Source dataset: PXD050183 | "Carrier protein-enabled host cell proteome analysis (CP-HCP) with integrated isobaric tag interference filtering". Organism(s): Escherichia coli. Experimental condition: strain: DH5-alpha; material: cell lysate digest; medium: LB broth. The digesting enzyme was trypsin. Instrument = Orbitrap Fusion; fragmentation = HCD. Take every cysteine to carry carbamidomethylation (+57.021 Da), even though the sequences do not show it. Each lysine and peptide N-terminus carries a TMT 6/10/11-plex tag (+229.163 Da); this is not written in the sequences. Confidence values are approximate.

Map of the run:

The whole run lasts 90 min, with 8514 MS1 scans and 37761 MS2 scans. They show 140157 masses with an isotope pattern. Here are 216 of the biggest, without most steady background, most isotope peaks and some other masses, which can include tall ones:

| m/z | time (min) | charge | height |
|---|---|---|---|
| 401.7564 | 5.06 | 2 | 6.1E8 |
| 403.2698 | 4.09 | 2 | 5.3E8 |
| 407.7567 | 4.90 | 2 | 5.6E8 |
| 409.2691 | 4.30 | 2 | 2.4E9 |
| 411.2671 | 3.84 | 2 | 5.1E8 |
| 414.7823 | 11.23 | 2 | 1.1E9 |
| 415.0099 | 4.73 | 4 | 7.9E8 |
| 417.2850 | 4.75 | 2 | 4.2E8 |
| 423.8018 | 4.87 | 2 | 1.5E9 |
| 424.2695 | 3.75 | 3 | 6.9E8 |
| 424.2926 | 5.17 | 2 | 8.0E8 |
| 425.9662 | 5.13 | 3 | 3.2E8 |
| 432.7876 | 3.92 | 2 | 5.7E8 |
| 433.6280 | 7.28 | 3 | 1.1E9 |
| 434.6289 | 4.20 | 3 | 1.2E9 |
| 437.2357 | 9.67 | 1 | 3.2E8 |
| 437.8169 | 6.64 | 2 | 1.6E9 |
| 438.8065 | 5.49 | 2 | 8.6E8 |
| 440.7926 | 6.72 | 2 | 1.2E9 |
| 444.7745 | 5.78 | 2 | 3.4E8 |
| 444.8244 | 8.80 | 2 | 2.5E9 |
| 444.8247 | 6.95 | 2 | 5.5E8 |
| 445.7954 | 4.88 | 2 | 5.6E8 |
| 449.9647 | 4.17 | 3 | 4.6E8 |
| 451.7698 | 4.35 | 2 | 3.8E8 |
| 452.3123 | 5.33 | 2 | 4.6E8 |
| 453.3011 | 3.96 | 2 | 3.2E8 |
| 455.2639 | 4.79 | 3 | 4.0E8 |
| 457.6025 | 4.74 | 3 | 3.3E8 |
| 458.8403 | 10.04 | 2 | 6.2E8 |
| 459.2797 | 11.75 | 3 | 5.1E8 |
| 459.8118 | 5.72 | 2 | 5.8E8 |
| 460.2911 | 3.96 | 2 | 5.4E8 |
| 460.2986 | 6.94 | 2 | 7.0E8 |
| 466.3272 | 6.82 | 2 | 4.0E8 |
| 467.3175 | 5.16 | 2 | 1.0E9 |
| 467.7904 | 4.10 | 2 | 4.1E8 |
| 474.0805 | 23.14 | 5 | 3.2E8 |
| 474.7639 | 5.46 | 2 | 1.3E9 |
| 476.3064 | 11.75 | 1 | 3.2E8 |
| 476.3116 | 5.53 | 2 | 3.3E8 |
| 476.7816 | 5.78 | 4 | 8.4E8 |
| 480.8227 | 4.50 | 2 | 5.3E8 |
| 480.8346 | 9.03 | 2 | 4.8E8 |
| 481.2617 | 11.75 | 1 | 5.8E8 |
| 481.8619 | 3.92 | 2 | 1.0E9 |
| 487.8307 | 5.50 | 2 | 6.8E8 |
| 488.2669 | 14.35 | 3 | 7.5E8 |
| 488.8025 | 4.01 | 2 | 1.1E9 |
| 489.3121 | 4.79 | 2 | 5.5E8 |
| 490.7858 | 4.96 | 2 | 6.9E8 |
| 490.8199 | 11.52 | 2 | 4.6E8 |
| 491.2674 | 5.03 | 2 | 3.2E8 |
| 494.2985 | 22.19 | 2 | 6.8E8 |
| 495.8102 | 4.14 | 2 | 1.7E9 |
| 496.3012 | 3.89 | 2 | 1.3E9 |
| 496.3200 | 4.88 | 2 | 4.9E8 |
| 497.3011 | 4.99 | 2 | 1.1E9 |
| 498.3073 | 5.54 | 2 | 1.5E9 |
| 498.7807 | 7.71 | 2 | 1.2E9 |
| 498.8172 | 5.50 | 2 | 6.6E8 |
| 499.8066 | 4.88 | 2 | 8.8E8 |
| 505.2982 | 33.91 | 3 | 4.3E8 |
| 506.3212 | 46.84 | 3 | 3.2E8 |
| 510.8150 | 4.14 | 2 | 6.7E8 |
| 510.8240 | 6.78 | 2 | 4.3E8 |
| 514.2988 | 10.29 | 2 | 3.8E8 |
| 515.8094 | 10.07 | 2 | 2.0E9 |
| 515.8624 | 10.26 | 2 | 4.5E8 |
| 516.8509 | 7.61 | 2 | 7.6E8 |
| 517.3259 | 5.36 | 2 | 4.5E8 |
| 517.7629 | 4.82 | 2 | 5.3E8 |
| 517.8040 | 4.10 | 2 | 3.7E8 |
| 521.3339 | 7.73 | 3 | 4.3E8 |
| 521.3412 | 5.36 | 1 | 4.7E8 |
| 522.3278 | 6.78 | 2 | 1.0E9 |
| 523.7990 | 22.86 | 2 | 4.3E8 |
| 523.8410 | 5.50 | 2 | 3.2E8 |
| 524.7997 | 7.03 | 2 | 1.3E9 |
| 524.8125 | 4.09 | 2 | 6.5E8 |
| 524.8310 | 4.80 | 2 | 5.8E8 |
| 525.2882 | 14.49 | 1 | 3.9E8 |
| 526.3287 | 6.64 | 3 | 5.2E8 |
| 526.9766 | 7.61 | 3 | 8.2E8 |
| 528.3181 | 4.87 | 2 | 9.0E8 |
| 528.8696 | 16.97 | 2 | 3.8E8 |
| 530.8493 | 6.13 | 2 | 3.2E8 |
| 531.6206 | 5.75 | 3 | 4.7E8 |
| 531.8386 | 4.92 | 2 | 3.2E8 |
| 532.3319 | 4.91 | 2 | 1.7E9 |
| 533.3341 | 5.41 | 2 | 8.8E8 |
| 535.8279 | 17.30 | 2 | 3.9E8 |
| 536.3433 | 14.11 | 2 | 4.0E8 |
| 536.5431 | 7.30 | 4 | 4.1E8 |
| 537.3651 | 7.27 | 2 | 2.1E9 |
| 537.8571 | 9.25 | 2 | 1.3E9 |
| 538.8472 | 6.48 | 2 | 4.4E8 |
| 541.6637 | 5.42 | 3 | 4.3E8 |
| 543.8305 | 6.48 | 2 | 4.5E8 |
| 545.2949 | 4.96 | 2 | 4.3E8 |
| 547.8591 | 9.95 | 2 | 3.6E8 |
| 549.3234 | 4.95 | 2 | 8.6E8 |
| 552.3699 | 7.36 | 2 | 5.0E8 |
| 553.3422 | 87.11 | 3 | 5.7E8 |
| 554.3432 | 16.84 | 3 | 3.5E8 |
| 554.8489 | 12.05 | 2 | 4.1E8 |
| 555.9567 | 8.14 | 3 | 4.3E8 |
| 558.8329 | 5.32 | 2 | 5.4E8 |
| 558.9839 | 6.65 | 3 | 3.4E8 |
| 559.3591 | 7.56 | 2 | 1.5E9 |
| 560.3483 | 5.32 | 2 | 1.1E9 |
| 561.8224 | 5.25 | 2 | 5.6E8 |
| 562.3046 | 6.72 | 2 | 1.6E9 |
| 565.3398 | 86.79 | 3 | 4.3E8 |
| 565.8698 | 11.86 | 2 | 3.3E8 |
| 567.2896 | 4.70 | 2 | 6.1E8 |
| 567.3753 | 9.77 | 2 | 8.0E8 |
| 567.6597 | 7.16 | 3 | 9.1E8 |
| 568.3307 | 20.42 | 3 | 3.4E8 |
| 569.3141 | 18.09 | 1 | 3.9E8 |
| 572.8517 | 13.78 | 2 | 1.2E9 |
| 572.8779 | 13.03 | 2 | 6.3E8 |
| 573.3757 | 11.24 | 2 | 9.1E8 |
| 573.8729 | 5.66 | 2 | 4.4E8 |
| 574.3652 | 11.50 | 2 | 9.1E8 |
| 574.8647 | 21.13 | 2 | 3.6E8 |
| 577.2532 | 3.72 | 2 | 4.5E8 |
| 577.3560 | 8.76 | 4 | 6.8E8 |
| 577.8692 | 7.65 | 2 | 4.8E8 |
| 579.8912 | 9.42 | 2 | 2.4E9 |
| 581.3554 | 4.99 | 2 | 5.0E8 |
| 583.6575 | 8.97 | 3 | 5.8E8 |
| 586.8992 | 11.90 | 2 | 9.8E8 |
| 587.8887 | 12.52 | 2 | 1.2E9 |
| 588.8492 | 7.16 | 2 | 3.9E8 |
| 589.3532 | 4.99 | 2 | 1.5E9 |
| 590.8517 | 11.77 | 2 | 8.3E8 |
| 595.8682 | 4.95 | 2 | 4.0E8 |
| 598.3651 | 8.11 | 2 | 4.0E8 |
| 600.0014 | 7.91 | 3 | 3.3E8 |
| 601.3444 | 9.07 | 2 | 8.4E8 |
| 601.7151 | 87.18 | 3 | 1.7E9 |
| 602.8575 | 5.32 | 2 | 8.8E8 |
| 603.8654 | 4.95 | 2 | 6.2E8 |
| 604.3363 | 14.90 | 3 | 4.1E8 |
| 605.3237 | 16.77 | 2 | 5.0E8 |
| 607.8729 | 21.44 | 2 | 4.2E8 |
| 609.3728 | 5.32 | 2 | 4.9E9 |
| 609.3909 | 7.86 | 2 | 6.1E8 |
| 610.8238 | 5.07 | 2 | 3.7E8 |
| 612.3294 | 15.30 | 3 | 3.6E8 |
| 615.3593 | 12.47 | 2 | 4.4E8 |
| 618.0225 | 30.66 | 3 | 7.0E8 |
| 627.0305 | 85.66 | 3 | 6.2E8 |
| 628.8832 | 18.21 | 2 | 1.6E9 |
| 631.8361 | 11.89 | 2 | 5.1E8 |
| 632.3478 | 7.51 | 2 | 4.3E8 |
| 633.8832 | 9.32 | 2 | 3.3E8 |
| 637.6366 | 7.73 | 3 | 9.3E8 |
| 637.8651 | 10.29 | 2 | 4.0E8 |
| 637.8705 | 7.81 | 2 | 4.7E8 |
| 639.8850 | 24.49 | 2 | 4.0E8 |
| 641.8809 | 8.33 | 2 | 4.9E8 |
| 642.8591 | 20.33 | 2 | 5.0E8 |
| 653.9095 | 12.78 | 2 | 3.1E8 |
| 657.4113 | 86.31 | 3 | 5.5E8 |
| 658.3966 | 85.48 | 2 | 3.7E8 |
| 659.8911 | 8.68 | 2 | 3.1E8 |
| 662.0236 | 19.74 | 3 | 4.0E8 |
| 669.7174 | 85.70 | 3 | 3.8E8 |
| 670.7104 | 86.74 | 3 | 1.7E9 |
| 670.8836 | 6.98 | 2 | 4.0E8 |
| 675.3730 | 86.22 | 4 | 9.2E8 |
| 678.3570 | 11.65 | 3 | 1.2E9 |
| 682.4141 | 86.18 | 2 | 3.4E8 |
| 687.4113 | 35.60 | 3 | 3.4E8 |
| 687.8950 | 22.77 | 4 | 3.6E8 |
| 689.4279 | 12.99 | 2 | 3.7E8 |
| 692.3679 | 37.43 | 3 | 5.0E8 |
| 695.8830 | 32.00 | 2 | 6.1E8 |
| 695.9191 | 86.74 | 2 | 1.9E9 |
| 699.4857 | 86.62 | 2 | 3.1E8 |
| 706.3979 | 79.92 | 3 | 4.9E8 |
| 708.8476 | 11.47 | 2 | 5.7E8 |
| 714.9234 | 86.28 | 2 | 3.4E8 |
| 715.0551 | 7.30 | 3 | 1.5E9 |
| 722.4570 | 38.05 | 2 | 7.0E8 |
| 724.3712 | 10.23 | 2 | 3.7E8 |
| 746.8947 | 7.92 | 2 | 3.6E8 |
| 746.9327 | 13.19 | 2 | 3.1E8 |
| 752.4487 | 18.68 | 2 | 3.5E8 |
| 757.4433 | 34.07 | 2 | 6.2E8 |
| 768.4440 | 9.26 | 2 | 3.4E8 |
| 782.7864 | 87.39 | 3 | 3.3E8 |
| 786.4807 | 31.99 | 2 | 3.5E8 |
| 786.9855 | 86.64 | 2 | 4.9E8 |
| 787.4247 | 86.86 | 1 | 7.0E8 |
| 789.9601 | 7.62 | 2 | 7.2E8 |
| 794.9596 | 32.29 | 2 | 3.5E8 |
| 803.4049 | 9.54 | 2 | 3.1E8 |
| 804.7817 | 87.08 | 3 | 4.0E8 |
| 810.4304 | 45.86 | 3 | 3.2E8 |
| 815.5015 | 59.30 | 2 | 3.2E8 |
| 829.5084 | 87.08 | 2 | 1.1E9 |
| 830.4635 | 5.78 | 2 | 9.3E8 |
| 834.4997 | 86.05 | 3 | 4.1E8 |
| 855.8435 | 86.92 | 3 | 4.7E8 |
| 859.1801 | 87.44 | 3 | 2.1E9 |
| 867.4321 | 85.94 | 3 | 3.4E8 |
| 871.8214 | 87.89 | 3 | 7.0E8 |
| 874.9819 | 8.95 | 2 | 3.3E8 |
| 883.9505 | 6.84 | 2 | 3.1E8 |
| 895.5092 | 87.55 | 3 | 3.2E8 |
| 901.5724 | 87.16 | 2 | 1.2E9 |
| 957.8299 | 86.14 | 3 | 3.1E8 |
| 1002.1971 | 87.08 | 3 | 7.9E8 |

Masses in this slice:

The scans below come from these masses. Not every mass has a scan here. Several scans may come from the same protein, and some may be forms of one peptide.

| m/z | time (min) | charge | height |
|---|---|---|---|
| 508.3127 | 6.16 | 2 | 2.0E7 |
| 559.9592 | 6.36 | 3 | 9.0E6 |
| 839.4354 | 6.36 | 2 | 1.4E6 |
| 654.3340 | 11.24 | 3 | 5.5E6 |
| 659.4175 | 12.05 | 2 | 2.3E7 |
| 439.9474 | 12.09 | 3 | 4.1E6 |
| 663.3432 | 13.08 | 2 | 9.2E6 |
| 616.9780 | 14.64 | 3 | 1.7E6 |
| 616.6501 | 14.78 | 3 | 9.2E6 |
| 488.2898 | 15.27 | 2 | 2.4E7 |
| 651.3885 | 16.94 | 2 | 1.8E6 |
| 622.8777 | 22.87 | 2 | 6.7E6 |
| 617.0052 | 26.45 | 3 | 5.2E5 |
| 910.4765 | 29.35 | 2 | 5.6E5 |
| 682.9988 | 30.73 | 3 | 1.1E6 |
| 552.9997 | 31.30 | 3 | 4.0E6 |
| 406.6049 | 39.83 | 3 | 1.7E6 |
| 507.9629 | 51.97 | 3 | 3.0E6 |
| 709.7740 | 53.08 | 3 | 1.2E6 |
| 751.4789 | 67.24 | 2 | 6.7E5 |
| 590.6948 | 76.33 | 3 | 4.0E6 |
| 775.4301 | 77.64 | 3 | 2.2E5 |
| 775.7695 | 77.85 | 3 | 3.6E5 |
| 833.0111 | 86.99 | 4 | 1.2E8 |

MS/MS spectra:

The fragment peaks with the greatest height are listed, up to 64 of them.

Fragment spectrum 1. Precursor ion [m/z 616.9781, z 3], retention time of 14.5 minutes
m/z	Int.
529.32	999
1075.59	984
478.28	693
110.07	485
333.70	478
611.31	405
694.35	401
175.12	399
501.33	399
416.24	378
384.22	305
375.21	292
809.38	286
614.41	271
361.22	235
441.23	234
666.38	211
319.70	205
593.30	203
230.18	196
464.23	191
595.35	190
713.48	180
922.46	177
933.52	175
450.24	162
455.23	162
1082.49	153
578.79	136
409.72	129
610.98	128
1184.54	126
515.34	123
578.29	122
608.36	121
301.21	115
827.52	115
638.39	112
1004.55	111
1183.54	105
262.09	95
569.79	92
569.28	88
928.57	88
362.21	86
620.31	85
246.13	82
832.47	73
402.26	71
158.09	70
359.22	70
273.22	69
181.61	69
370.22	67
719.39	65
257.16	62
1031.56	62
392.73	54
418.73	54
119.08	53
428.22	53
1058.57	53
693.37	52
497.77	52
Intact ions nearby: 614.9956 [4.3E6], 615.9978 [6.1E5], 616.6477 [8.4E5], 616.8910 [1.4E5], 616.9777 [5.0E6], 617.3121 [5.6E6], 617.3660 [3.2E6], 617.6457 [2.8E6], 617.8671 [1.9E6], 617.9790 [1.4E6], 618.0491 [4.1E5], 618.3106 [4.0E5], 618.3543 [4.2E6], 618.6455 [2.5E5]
Proposed sequence: EGIHTCLDTN[Deamidated]GFVR
Certainty: 99%
Matched peaks: 110.07 is Imm-H, 158.09 is y1-NH3, 175.12 is y1, 257.16 is y2-NH3, 262.09 is TC internal, 333.70 is b4++, 359.22 is b1, 375.21 is b5-H2O++, 384.22 is b5++, 416.24 is b2, 455.23 is b6-H2O++, 464.23 is b6++, 478.28 is y4, 501.33 is a3, 529.32 is b3, 569.28 is b8-H2O++, 569.79 is b8-H2O++ isotope, 578.29 is b8++, 578.79 is b8++ isotope, 593.30 is y5, 610.98 is precursor-H2O+++, 611.31 is precursor-NH3+++, 638.39 is a4, 666.38 is b4, 694.35 is y6, 809.38 is y7, 922.46 is y8, 1082.49 is y9, 1183.54 is y10, 1184.54 is y10 isotope

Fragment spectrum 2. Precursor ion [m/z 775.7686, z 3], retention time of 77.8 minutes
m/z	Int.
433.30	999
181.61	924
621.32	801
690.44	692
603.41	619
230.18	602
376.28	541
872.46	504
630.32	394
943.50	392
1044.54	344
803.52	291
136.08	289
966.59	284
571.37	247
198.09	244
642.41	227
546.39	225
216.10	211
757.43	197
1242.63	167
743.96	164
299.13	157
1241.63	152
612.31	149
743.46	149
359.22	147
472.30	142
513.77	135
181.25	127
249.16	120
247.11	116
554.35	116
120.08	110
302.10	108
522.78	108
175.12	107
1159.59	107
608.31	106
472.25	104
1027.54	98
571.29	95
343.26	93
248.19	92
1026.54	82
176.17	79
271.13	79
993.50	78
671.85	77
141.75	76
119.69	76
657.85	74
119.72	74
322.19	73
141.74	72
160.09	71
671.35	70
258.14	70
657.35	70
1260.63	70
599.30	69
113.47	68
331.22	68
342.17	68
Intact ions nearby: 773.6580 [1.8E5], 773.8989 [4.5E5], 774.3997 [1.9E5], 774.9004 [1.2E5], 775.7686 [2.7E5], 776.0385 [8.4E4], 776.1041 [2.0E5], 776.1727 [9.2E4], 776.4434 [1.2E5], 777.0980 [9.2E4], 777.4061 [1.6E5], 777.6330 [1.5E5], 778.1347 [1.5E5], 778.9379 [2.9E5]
Proposed sequence: ELVADDATNTVYISGIGK as its M+1 isotope
Certainty: 98%
Matched peaks: 136.08 is Imm-Y, 216.10 is TN internal, 258.14 is ISG internal, 331.22 is a1, 359.22 is b1, 376.28 is y1, 433.30 is y2, 472.30 is b2, 546.39 is y3, 571.37 is b3, 603.41 is y4, 642.41 is b4, 690.44 is y5, 757.43 is b5, 803.52 is y6, 872.46 is b6, 943.50 is b7, 966.59 is y7, 1026.54 is b8-H2O, 1027.54 is b8-H2O isotope, 1044.54 is b8, 1241.63 is b10-H2O, 1242.63 is b10-NH3

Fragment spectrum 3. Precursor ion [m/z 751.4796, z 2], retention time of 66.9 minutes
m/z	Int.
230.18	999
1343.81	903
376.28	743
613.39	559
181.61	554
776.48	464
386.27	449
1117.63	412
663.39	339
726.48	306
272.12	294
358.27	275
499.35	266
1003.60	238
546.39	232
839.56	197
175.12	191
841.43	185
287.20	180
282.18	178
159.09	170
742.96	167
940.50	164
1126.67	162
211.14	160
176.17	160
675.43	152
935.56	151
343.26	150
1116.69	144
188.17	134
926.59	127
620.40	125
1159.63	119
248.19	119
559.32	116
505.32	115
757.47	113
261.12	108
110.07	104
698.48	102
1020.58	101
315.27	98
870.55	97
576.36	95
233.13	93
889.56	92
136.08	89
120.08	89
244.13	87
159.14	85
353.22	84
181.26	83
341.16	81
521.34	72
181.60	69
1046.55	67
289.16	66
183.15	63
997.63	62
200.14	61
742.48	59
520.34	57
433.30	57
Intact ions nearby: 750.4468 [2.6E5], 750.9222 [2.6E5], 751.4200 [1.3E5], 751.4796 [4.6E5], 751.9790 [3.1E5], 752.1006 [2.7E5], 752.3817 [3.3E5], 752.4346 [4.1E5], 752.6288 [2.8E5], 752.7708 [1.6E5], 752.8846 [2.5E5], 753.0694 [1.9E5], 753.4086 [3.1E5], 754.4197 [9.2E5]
Proposed sequence: GVINILSAEK
Certainty: 99%
Matched peaks: 287.20 is b1, 358.27 is a2, 376.28 is y1, 386.27 is b2, 499.35 is b3, 505.32 is y2, 559.32 is y3-NH3, 576.36 is y3, 613.39 is b4, 663.39 is y4, 698.48 is a5, 726.48 is b5, 742.48 is precursor-H2O++, 742.96 is precursor-NH3++, 776.48 is y5, 839.56 is b6, 889.56 is y6, 926.59 is b7, 997.63 is b8, 1003.60 is y7, 1116.69 is y8, 1126.67 is b9

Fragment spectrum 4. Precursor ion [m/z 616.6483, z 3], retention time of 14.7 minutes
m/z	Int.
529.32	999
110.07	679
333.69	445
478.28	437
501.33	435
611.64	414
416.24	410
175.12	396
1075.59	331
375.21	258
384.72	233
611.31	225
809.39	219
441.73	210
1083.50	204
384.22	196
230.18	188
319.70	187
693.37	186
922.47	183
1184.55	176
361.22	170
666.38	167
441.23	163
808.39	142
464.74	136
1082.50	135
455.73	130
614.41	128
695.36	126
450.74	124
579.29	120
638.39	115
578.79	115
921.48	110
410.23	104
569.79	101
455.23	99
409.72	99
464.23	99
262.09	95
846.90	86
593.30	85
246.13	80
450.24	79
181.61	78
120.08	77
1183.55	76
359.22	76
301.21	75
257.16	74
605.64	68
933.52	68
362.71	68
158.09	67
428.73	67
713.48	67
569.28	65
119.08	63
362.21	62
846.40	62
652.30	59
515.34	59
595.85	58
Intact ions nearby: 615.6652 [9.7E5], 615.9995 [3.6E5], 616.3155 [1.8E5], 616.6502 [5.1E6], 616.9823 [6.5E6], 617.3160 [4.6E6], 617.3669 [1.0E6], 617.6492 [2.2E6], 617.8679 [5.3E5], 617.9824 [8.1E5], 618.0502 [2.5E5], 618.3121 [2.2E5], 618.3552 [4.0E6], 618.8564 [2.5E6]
Compared with scan 1, this peptide measures about 0.99 Da lighter. The peaks in common include that scan's b2, b3, b4, b4++, b5++, b6++, y1 and y4. Shifted by that mass: that scan's y6 to 693.37, y7 to 808.39, y8 to 921.48.
Proposed sequence: EGIHTCLDTNGFVR
Certainty: 99%
Matched peaks: 110.07 is Imm-H, 120.08 is Imm-F, 158.09 is y1-NH3, 175.12 is y1, 257.16 is y2-NH3, 262.09 is TC internal, 333.69 is b4++, 359.22 is b1, 375.21 is b5-H2O++, 384.22 is b5++, 416.24 is b2, 455.23 is b6-H2O++, 464.23 is b6++, 478.28 is y4, 501.33 is a3, 529.32 is b3, 569.28 is b8-H2O++, 638.39 is a4, 666.38 is b4, 693.37 is y6, 808.39 is y7, 921.48 is y8

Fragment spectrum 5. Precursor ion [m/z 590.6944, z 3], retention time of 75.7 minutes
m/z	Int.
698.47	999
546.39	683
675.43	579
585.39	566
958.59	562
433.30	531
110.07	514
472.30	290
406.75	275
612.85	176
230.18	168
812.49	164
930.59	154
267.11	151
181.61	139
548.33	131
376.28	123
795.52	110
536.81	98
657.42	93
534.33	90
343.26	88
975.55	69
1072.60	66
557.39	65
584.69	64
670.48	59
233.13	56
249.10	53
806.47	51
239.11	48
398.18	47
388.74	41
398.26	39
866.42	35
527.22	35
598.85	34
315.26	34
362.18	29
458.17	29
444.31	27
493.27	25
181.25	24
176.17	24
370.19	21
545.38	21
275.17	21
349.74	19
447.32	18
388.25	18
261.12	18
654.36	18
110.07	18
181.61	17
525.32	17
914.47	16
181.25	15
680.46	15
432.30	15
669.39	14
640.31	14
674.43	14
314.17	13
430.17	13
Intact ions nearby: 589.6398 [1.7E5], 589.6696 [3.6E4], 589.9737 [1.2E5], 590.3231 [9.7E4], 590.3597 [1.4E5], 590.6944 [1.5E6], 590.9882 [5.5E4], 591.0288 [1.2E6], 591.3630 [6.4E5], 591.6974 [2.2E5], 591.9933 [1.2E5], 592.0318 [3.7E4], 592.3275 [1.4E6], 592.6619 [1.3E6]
Proposed sequence: IELLPYHELGK
Certainty: 99%
Matched peaks: 110.07 is Imm-H, 233.13 is PY-CO internal, 239.11 is HE-CO internal, 249.10 is HE-H2O internal, 261.12 is PY internal, 267.11 is HE internal, 315.26 is a1, 343.26 is b1, 376.28 is y1, 406.75 is y5++, 433.30 is y2, 444.31 is a2, 472.30 is b2, 536.81 is y7++, 546.39 is y3, 548.33 is b7++, 557.39 is a3, 584.69 is precursor-H2O+++, 585.39 is b3, 612.85 is b8++, 640.31 is PYHEL internal, 657.42 is y4-H2O, 669.39 is b9++, 670.48 is a4, 675.43 is y4, 680.46 is b4-H2O, 698.47 is b4, 795.52 is b5, 812.49 is y5, 930.59 is a6, 958.59 is b6, 975.55 is y6, 1072.60 is y7

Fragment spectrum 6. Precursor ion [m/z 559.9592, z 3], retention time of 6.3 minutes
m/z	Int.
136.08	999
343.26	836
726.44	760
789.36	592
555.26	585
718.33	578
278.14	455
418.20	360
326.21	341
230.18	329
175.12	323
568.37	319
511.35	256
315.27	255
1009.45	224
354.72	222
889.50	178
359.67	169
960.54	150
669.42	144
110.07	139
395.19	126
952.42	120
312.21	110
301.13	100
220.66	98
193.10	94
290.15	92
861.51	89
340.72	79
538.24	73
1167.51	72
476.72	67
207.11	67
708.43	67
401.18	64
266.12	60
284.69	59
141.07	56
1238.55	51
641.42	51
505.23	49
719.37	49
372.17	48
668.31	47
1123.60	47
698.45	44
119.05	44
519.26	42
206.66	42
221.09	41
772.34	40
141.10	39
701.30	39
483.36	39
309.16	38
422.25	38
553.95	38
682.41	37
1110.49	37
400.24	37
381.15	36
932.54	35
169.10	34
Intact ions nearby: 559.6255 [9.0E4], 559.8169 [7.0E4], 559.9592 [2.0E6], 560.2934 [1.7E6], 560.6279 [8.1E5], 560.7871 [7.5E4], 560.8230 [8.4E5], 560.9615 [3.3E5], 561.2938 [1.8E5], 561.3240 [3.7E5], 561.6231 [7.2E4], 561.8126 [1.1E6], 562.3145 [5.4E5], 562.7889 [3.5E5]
Proposed sequence: IPAGTGYAYHQDR
Certainty: 99%
Matched peaks: 110.07 is Imm-H, 136.08 is Imm-Y, 141.10 is PA-CO internal, 169.10 is PA internal, 175.12 is y1, 193.10 is GY-CO internal, 221.09 is GY internal, 266.12 is HQ internal, 278.14 is y4++, 290.15 is y2, 301.13 is YH internal, 359.67 is y5++, 372.17 is AYH internal, 381.15 is HQD internal, 395.19 is y6++, 401.18 is y3-NH3, 418.20 is y3, 476.72 is y7++, 505.23 is y8++, 538.24 is y4-NH3, 553.95 is precursor-H2O+++, 555.26 is y4, 668.31 is y12++, 669.42 is b5, 701.30 is y5-NH3, 708.43 is b6-H2O, 718.33 is y5, 726.44 is b6, 772.34 is y6-NH3, 789.36 is y6, 861.51 is a7, 889.50 is b7, 932.54 is a8, 952.42 is y7, 960.54 is b8, 1009.45 is y8, 1110.49 is y9, 1123.60 is b9, 1167.51 is y10, 1238.55 is y11

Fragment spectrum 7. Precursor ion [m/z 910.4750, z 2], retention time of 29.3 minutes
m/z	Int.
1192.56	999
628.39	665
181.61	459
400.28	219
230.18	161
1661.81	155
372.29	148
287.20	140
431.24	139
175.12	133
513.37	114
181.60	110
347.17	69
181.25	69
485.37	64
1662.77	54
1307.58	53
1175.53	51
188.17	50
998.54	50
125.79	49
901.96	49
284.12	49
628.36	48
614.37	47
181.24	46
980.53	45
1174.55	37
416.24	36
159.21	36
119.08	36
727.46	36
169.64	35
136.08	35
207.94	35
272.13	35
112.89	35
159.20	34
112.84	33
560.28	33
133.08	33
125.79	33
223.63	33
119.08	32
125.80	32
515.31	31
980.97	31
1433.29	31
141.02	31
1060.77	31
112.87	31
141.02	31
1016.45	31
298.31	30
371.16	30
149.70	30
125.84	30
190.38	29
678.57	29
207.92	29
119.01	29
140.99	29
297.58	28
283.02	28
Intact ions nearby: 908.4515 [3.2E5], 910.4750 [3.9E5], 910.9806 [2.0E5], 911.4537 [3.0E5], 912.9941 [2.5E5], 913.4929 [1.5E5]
Proposed sequence: GLIDPGESVYEAANR
Certainty: 99%
Matched peaks: 136.08 is Imm-Y, 175.12 is y1, 272.13 is y2-NH3, 284.12 is PGE internal, 287.20 is b1, 371.16 is PGES internal, 372.29 is a2, 400.28 is b2, 431.24 is y4, 485.37 is a3, 513.37 is b3, 560.28 is y5, 628.39 is b4, 901.96 is precursor-NH3++, 980.53 is b8-H2O, 998.54 is b8, 1174.55 is y11-H2O, 1175.53 is y11-NH3, 1192.56 is y11, 1307.58 is y12

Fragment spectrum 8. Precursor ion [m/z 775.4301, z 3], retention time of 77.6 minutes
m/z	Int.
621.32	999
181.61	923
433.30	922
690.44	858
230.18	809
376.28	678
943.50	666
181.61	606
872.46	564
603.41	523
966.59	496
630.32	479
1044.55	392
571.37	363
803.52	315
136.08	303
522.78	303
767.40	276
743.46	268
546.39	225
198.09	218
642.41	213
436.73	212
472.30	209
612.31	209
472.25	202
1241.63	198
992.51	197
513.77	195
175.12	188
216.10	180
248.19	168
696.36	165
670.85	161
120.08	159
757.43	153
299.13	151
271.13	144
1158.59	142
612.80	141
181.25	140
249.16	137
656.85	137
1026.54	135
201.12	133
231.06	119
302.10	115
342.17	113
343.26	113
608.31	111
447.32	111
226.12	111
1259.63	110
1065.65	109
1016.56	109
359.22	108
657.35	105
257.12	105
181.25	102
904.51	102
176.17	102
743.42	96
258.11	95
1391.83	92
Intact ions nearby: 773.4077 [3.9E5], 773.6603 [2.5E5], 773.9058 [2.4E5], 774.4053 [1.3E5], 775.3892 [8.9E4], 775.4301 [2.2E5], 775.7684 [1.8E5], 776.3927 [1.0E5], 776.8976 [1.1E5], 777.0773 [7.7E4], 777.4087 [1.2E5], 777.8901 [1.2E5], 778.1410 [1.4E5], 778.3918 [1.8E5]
Proposed sequence: ELVADDATNTVYISGIGK
Certainty: 99%
Matched peaks: 136.08 is Imm-Y, 198.09 is TN-H2O internal, 201.12 is TV internal, 216.10 is TN internal, 231.06 is DD internal, 302.10 is ADD internal, 359.22 is b1, 376.28 is y1, 433.30 is y2, 472.30 is b2, 546.39 is y3, 571.37 is b3, 603.41 is y4, 642.41 is b4, 690.44 is y5, 757.43 is b5, 803.52 is y6, 872.46 is b6, 943.50 is b7, 966.59 is y7, 1016.56 is a8, 1026.54 is b8-H2O, 1044.55 is b8, 1065.65 is y8, 1158.59 is b9, 1241.63 is b10-H2O, 1259.63 is b10

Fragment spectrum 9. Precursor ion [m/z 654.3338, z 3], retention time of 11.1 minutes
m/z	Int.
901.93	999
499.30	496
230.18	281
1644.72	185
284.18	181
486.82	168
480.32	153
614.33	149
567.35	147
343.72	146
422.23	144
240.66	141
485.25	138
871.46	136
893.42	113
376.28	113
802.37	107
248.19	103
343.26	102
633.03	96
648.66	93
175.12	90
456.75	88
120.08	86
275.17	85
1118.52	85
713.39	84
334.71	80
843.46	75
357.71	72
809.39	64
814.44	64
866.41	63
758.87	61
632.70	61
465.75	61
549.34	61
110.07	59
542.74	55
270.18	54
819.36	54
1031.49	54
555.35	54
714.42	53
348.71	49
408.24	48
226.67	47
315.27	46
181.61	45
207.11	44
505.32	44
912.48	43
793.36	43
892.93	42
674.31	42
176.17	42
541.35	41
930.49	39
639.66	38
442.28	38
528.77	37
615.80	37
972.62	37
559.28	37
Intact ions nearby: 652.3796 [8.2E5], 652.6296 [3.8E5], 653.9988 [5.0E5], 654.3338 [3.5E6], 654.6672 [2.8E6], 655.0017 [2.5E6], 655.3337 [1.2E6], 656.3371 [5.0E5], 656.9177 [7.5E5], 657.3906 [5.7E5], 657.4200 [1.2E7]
Proposed sequence: IHSFESCGTVDGPGIR
Certainty: 99%
Matched peaks: 110.07 is Imm-H, 120.08 is Imm-F, 175.12 is y1, 240.66 is b2++, 275.17 is b3-H2O++, 284.18 is b3++, 315.27 is a1, 343.26 is b1, 348.71 is b4-H2O++, 357.71 is b4++, 422.23 is b5++, 442.28 is y4, 456.75 is b6-H2O++, 465.75 is b6++, 480.32 is b2, 499.30 is y5, 549.34 is b3-H2O, 567.35 is b3, 614.33 is y6, 615.80 is b9-H2O++, 648.66 is precursor-NH3+++, 713.39 is y7, 714.42 is b4, 814.44 is y8, 843.46 is b5, 871.46 is y9, 912.48 is b6-H2O, 930.49 is b6, 1031.49 is y10, 1118.52 is y11

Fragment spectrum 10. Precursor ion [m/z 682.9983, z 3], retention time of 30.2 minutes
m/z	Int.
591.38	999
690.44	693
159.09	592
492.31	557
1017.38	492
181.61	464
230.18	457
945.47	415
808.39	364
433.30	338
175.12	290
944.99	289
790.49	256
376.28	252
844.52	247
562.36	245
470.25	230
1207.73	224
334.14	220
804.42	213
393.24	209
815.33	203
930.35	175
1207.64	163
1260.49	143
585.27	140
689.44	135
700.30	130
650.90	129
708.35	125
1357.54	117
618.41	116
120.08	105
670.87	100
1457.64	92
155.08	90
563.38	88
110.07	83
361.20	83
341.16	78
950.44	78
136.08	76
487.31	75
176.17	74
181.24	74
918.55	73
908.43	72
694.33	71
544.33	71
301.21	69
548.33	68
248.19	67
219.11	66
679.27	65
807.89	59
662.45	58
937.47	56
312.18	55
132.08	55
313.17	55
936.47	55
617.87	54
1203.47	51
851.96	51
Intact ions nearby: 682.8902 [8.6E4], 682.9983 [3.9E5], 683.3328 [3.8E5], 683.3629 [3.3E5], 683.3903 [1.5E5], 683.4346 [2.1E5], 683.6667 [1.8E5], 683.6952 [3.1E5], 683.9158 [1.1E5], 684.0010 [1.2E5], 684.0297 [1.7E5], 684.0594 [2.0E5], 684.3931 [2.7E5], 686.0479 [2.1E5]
Proposed sequence: YVVVPGWSDDDDSAHR
Certainty: 99%
Matched peaks: 110.07 is Imm-H, 136.08 is Imm-Y, 155.08 is PG internal, 159.09 is Imm-W, 175.12 is y1, 312.18 is y2, 341.16 is PGW internal, 470.25 is y4, 563.38 is a3, 585.27 is y5, 591.38 is b3, 679.27 is y12++, 690.44 is b4, 700.30 is y6, 815.33 is y7, 844.52 is b6, 930.35 is y8, 1017.38 is y9, 1203.47 is y10, 1260.49 is y11, 1357.54 is y12

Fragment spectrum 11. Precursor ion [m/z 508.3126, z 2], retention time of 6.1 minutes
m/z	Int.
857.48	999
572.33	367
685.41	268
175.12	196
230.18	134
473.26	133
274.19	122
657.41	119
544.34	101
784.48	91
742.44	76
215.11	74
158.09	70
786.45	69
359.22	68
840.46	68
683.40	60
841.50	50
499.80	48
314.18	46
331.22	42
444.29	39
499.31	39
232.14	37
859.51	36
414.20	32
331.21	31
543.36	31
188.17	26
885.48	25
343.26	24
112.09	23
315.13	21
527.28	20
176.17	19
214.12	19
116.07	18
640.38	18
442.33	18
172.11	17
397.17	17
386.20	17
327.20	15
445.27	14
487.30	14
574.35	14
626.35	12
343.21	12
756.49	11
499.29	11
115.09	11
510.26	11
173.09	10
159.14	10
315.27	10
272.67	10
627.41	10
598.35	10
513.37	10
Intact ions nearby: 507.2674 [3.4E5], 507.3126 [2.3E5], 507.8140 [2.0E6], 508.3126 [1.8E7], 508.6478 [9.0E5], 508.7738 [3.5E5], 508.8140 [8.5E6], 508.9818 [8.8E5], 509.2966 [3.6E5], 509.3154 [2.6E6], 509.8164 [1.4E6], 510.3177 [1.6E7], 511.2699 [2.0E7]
Proposed sequence: ENVIVGR
Certainty: 95%
Matched peaks: 112.09 is Imm-R-NH3, 158.09 is y1-NH3, 175.12 is y1, 214.12 is NV internal, 215.11 is y2-NH3, 232.14 is y2, 314.18 is y3-NH3, 327.20 is NVI internal, 331.21 is y3, 331.22 is a1, 359.22 is b1, 444.29 is y4, 445.27 is a2, 473.26 is b2, 499.31 is precursor-H2O++, 499.80 is precursor-NH3++, 543.36 is y5, 544.34 is a3, 572.33 is b3, 640.38 is y6-NH3, 657.41 is y6, 685.41 is b4, 756.49 is a5, 784.48 is b5, 841.50 is b6

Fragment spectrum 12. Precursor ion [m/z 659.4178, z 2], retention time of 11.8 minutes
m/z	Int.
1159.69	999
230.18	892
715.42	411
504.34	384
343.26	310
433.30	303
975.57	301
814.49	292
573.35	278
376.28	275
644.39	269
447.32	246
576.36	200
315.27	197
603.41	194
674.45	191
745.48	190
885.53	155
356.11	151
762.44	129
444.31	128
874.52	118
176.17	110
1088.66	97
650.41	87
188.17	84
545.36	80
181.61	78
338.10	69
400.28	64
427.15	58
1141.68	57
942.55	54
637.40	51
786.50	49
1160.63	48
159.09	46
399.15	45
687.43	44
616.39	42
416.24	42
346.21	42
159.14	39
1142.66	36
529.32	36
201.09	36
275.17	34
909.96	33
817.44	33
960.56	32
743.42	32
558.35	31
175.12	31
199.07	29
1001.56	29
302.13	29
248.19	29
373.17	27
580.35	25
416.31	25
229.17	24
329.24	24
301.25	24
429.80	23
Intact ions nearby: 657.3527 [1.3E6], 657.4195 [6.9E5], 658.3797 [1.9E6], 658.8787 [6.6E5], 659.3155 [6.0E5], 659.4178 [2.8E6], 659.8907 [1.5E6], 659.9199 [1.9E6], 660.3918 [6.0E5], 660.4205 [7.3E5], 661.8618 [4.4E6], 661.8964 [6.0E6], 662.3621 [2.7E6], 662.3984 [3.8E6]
Proposed sequence: LTEAAVAGK
Certainty: 99%
Matched peaks: 201.09 is EA internal, 315.27 is a1, 343.26 is b1, 376.28 is y1, 416.31 is a2, 433.30 is y2, 444.31 is b2, 504.34 is y3, 545.36 is a3, 573.35 is b3, 603.41 is y4, 616.39 is a4, 644.39 is b4, 650.41 is precursor-H2O++, 674.45 is y5, 687.43 is a5, 715.42 is b5, 745.48 is y6, 786.50 is a6, 814.49 is b6, 874.52 is y7, 885.53 is b7, 942.55 is b8, 975.57 is y8

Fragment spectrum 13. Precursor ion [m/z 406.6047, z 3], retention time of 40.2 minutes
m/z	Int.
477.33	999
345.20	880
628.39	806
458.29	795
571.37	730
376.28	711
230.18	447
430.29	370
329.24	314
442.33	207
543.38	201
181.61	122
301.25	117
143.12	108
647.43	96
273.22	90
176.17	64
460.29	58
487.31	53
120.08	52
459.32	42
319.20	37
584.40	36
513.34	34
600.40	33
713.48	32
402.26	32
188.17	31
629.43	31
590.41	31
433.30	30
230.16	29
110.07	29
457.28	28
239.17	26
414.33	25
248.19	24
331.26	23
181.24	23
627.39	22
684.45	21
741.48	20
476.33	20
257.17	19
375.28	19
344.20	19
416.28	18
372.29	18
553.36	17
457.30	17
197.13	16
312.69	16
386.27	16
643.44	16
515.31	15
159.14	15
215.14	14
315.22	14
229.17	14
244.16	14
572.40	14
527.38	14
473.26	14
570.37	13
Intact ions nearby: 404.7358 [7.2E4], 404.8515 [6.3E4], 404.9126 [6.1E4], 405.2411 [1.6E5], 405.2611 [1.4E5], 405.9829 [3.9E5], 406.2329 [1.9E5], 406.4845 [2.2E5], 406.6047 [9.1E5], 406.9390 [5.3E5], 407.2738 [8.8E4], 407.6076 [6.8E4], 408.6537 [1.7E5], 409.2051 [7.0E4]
Proposed sequence: DLLGITK
Certainty: 99%
Matched peaks: 230.16 is y2-H2O++, 239.17 is y2++, 315.22 is y4-H2O++, 345.20 is b1, 376.28 is y1, 430.29 is a2, 458.29 is b2, 459.32 is y2-H2O, 477.33 is y2, 543.38 is a3, 553.36 is b3-H2O, 571.37 is b3, 572.40 is y3-H2O, 590.41 is y3, 600.40 is a4, 628.39 is b4, 629.43 is y4-H2O, 647.43 is y4, 713.48 is a5, 741.48 is b5

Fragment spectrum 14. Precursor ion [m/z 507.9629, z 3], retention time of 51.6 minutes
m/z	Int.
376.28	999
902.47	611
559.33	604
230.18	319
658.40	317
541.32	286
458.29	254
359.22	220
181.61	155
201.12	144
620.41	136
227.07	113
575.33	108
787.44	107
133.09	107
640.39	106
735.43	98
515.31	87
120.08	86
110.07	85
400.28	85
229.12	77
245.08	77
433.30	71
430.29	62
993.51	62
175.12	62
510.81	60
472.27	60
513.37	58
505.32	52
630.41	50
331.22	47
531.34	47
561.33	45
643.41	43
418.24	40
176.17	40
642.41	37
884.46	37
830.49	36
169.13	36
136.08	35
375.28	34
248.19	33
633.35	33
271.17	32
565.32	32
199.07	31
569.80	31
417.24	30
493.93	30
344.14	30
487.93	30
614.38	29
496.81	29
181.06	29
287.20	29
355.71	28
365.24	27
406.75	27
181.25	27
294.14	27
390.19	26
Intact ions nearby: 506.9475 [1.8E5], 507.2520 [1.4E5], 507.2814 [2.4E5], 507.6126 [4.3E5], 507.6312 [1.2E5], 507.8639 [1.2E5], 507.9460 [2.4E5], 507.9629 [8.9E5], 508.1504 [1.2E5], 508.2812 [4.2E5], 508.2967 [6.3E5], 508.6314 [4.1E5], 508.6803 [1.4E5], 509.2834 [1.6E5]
Proposed sequence: EVTVEDLMK
Certainty: 99%
Matched peaks: 201.12 is VT internal, 331.22 is a1, 359.22 is b1, 376.28 is y1, 430.29 is a2, 458.29 is b2, 531.34 is a3, 541.32 is b3-H2O, 559.33 is b3, 620.41 is y3, 630.41 is a4, 640.39 is b4-H2O, 658.40 is b4, 735.43 is y4, 787.44 is b5, 884.46 is b6-H2O, 902.47 is b6

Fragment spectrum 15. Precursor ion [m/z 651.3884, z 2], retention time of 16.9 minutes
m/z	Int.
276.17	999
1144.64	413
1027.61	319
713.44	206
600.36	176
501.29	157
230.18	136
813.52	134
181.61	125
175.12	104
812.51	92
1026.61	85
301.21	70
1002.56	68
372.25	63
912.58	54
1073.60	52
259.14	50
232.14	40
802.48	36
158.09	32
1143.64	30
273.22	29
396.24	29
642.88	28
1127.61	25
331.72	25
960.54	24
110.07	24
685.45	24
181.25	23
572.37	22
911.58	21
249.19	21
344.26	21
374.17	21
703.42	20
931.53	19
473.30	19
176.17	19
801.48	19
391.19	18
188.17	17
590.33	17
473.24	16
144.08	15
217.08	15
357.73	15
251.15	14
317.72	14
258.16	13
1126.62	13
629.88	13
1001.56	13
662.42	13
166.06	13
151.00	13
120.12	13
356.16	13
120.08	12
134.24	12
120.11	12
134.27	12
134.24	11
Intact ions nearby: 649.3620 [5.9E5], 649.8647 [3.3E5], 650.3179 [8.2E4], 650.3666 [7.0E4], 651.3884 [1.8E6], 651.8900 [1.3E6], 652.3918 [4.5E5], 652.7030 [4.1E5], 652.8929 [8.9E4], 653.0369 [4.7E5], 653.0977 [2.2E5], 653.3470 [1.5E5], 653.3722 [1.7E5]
Proposed sequence: AAEVLVVDTR
Certainty: 99%
Matched peaks: 158.09 is y1-NH3, 175.12 is y1, 217.08 is DT internal, 258.16 is y2-H2O, 259.14 is y2-NH3, 273.22 is a1, 276.17 is y2, 301.21 is b1, 344.26 is a2, 372.25 is b2, 374.17 is y3-NH3, 391.19 is y3, 473.24 is y4-NH3, 473.30 is a3, 501.29 is b3, 572.37 is a4, 600.36 is b4, 642.88 is precursor-NH3++, 685.45 is a5, 713.44 is b5, 801.48 is y7, 812.51 is b6, 911.58 is b7, 1001.56 is y9, 1026.61 is b8

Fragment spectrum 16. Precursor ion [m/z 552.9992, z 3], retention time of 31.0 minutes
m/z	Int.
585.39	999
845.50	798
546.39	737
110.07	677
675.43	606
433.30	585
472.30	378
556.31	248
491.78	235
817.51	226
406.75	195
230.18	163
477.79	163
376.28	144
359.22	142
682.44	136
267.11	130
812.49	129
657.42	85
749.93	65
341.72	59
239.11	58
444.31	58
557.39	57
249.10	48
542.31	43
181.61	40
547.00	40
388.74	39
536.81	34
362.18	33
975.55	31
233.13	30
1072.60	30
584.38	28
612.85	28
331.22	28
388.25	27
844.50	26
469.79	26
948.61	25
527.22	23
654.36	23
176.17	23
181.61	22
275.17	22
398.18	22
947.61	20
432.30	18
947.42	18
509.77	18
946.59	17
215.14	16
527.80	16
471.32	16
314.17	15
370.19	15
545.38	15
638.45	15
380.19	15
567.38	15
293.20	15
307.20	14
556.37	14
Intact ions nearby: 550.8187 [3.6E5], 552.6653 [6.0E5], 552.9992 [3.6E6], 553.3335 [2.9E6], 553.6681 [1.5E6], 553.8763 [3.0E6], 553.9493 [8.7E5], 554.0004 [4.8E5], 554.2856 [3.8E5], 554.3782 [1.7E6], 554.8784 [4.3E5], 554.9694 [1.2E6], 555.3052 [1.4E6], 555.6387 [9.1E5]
Compared with scan 5, this peptide measures about 113.09 Da lighter. Recurring here: that scan's y2, y3, y4, y5, y5++, y6, y7 and y7++. Shifted by that mass: scan 5's b2 to 359.22 (b1 here), b3 to 472.30 (b2 here), b4 to 585.39 (b3 here), b5 to 682.44 (b4 here), b6 to 845.50 (b5 here).
Proposed sequence: ELLPYHELGK
Certainty: 99%
Matched peaks: 110.07 is Imm-H, 239.11 is HE-CO internal, 249.10 is HE-H2O internal, 267.11 is HE internal, 331.22 is a1, 359.22 is b1, 362.18 is HEL-H2O internal, 376.28 is y1, 380.19 is HEL internal, 398.18 is PYH internal, 406.75 is y5++, 433.30 is y2, 444.31 is a2, 472.30 is b2, 491.78 is b6++, 527.80 is y7-H2O++, 536.81 is y7++, 546.39 is y3, 547.00 is precursor-H2O+++, 556.31 is b7++, 557.39 is a3, 567.38 is b3-H2O, 585.39 is b3, 612.85 is b8++, 657.42 is y4-H2O, 675.43 is y4, 682.44 is b4, 812.49 is y5, 817.51 is a5, 845.50 is b5, 975.55 is y6, 1072.60 is y7

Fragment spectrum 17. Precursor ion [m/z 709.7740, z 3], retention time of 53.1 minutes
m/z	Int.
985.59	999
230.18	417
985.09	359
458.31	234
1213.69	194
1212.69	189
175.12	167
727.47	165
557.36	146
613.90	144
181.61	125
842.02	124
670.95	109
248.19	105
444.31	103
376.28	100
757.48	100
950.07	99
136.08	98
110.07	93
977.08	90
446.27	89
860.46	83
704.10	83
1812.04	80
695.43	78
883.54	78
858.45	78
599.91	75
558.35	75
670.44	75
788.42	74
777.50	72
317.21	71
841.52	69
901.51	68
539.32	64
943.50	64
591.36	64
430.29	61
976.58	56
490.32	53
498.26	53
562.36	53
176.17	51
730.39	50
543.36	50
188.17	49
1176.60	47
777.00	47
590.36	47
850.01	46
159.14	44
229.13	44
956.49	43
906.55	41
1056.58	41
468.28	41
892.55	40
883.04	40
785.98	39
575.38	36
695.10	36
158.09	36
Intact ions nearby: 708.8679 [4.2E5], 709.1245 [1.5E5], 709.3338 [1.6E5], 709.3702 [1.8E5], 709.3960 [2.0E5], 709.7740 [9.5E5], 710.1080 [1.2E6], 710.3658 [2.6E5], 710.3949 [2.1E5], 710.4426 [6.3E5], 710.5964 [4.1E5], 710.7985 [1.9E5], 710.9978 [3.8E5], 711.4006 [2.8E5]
Proposed sequence: SLQKPTILNVETVAR
Certainty: 99%
Matched peaks: 158.09 is y1-NH3, 175.12 is y1, 229.13 is y2-NH3, 317.21 is b1, 430.29 is b2, 446.27 is y4, 458.31 is b4++, 539.32 is PTILN internal, 557.36 is b6++, 558.35 is b3, 613.90 is b7++, 670.44 is b8++, 670.95 is b8++ isotope, 704.10 is precursor-NH3+++, 727.47 is b9++, 777.00 is b10++, 777.50 is b10++ isotope, 788.42 is y7, 841.52 is b11++, 842.02 is b11++ isotope, 883.04 is b12-H2O++, 883.54 is b12-NH3++, 901.51 is y8, 977.08 is b14++, 1212.69 is y11, 1213.69 is y11 isotope

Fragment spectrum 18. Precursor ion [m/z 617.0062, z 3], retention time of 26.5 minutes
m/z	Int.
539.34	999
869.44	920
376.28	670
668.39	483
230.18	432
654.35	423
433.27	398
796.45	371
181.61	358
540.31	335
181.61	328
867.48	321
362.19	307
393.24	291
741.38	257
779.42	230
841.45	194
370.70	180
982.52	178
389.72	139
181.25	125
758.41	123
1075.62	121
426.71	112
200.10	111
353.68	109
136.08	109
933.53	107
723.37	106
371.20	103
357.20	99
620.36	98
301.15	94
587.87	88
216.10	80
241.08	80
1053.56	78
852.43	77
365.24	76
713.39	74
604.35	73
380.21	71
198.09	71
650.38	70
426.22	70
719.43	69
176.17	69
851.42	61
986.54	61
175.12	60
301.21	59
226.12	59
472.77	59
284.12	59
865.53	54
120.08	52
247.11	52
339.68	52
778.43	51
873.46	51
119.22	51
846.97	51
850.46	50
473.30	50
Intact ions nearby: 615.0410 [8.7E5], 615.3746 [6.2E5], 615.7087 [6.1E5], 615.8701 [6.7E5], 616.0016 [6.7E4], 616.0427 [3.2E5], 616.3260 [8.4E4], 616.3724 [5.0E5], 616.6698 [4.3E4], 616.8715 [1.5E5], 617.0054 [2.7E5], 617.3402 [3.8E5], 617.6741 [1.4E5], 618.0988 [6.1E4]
Proposed sequence: YFNSQIAQEYK
Certainty: 99%
Matched peaks: 120.08 is Imm-F, 136.08 is Imm-Y, 198.09 is SQ-H2O internal, 216.10 is SQ internal, 365.24 is a1, 376.28 is y1, 389.72 is y4-H2O++, 393.24 is b1, 539.34 is y2, 540.31 is b2, 650.38 is y3-H2O, 654.35 is b3, 668.39 is y3, 713.39 is a4, 723.37 is b4-H2O, 741.38 is b4, 778.43 is y4-H2O, 779.42 is y4-NH3, 796.45 is y4, 841.45 is a5, 850.46 is y5-NH3, 851.42 is b5-H2O, 852.43 is b5-NH3, 867.48 is y5, 869.44 is b5, 982.52 is b6, 1053.56 is b7

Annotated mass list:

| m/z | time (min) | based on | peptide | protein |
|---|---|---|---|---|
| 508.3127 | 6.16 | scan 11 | ENVIVGR | rpoC |
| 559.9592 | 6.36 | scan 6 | IPAGTGYAYHQDR | rpoC |
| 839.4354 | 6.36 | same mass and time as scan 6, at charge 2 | IPAGTGYAYHQDR | rpoC |
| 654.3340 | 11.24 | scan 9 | IHSFESCGTVDGPGIR | pflA |
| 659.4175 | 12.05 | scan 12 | LTEAAVAGK | rpoC |
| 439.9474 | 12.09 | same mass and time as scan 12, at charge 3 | LTEAAVAGK | rpoC |
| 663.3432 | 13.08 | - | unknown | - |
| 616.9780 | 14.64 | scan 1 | EGIHTCLDTN[Deamidated]GFVR | pflA |
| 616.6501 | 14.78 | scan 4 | EGIHTCLDTNGFVR | pflA |
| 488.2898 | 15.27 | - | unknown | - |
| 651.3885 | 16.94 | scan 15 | AAEVLVVDTR | yncE |
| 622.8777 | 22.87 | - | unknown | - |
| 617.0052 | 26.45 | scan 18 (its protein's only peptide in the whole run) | YFNSQIAQEYK | yfbR (rests on one peptide) |
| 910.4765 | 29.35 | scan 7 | GLIDPGESVYEAANR | nudE |
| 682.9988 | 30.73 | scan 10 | YVVVPGWSDDDDSAHR | pflA |
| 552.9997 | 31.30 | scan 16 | ELLPYHELGK | pflA |
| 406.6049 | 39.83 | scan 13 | DLLGITK | rpoC |
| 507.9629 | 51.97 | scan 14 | EVTVEDLMK | pflA |
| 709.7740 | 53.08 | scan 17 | SLQKPTILNVETVAR | nudE |
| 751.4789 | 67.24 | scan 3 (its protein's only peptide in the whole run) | GVINILSAEK | yjgR (rests on one peptide) |
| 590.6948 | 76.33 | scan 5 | IELLPYHELGK | pflA |
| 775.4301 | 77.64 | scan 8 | ELVADDATNTVYISGIGK | yncE |
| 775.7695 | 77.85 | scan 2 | ELVADDATNTVYISGIGK as its M+1 isotope | yncE |
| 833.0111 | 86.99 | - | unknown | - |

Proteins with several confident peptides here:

- Scans 1, 4, 5, 9, 10, 14 and 16: 6 peptides of Pyruvate formate-lyase 1-activating enzyme (pflA, P0A9N6). These scans cover residues 7-22, 50-58, 98-111, 168-183 and 197-207 of its 246 residues.
- Scans 2, 8 and 15: 2 peptides of Uncharacterized protein YncE (yncE, Q8X9X2). These scans cover residues 145-162 and 252-261 of its 353 residues.
- Scans 6, 11, 12 and 13: 4 peptides of DNA-directed RNA polymerase subunit beta' (rpoC, P0A8T8). These scans cover residues 1305-1311, 1332-1340, 1349-1355 and 1357-1369 of its 1407 residues.
- Scans 7 and 17: 2 peptides of ADP compounds hydrolase NudE (nudE, P45799). These scans cover residues 4-18 and 80-94 of its 186 residues.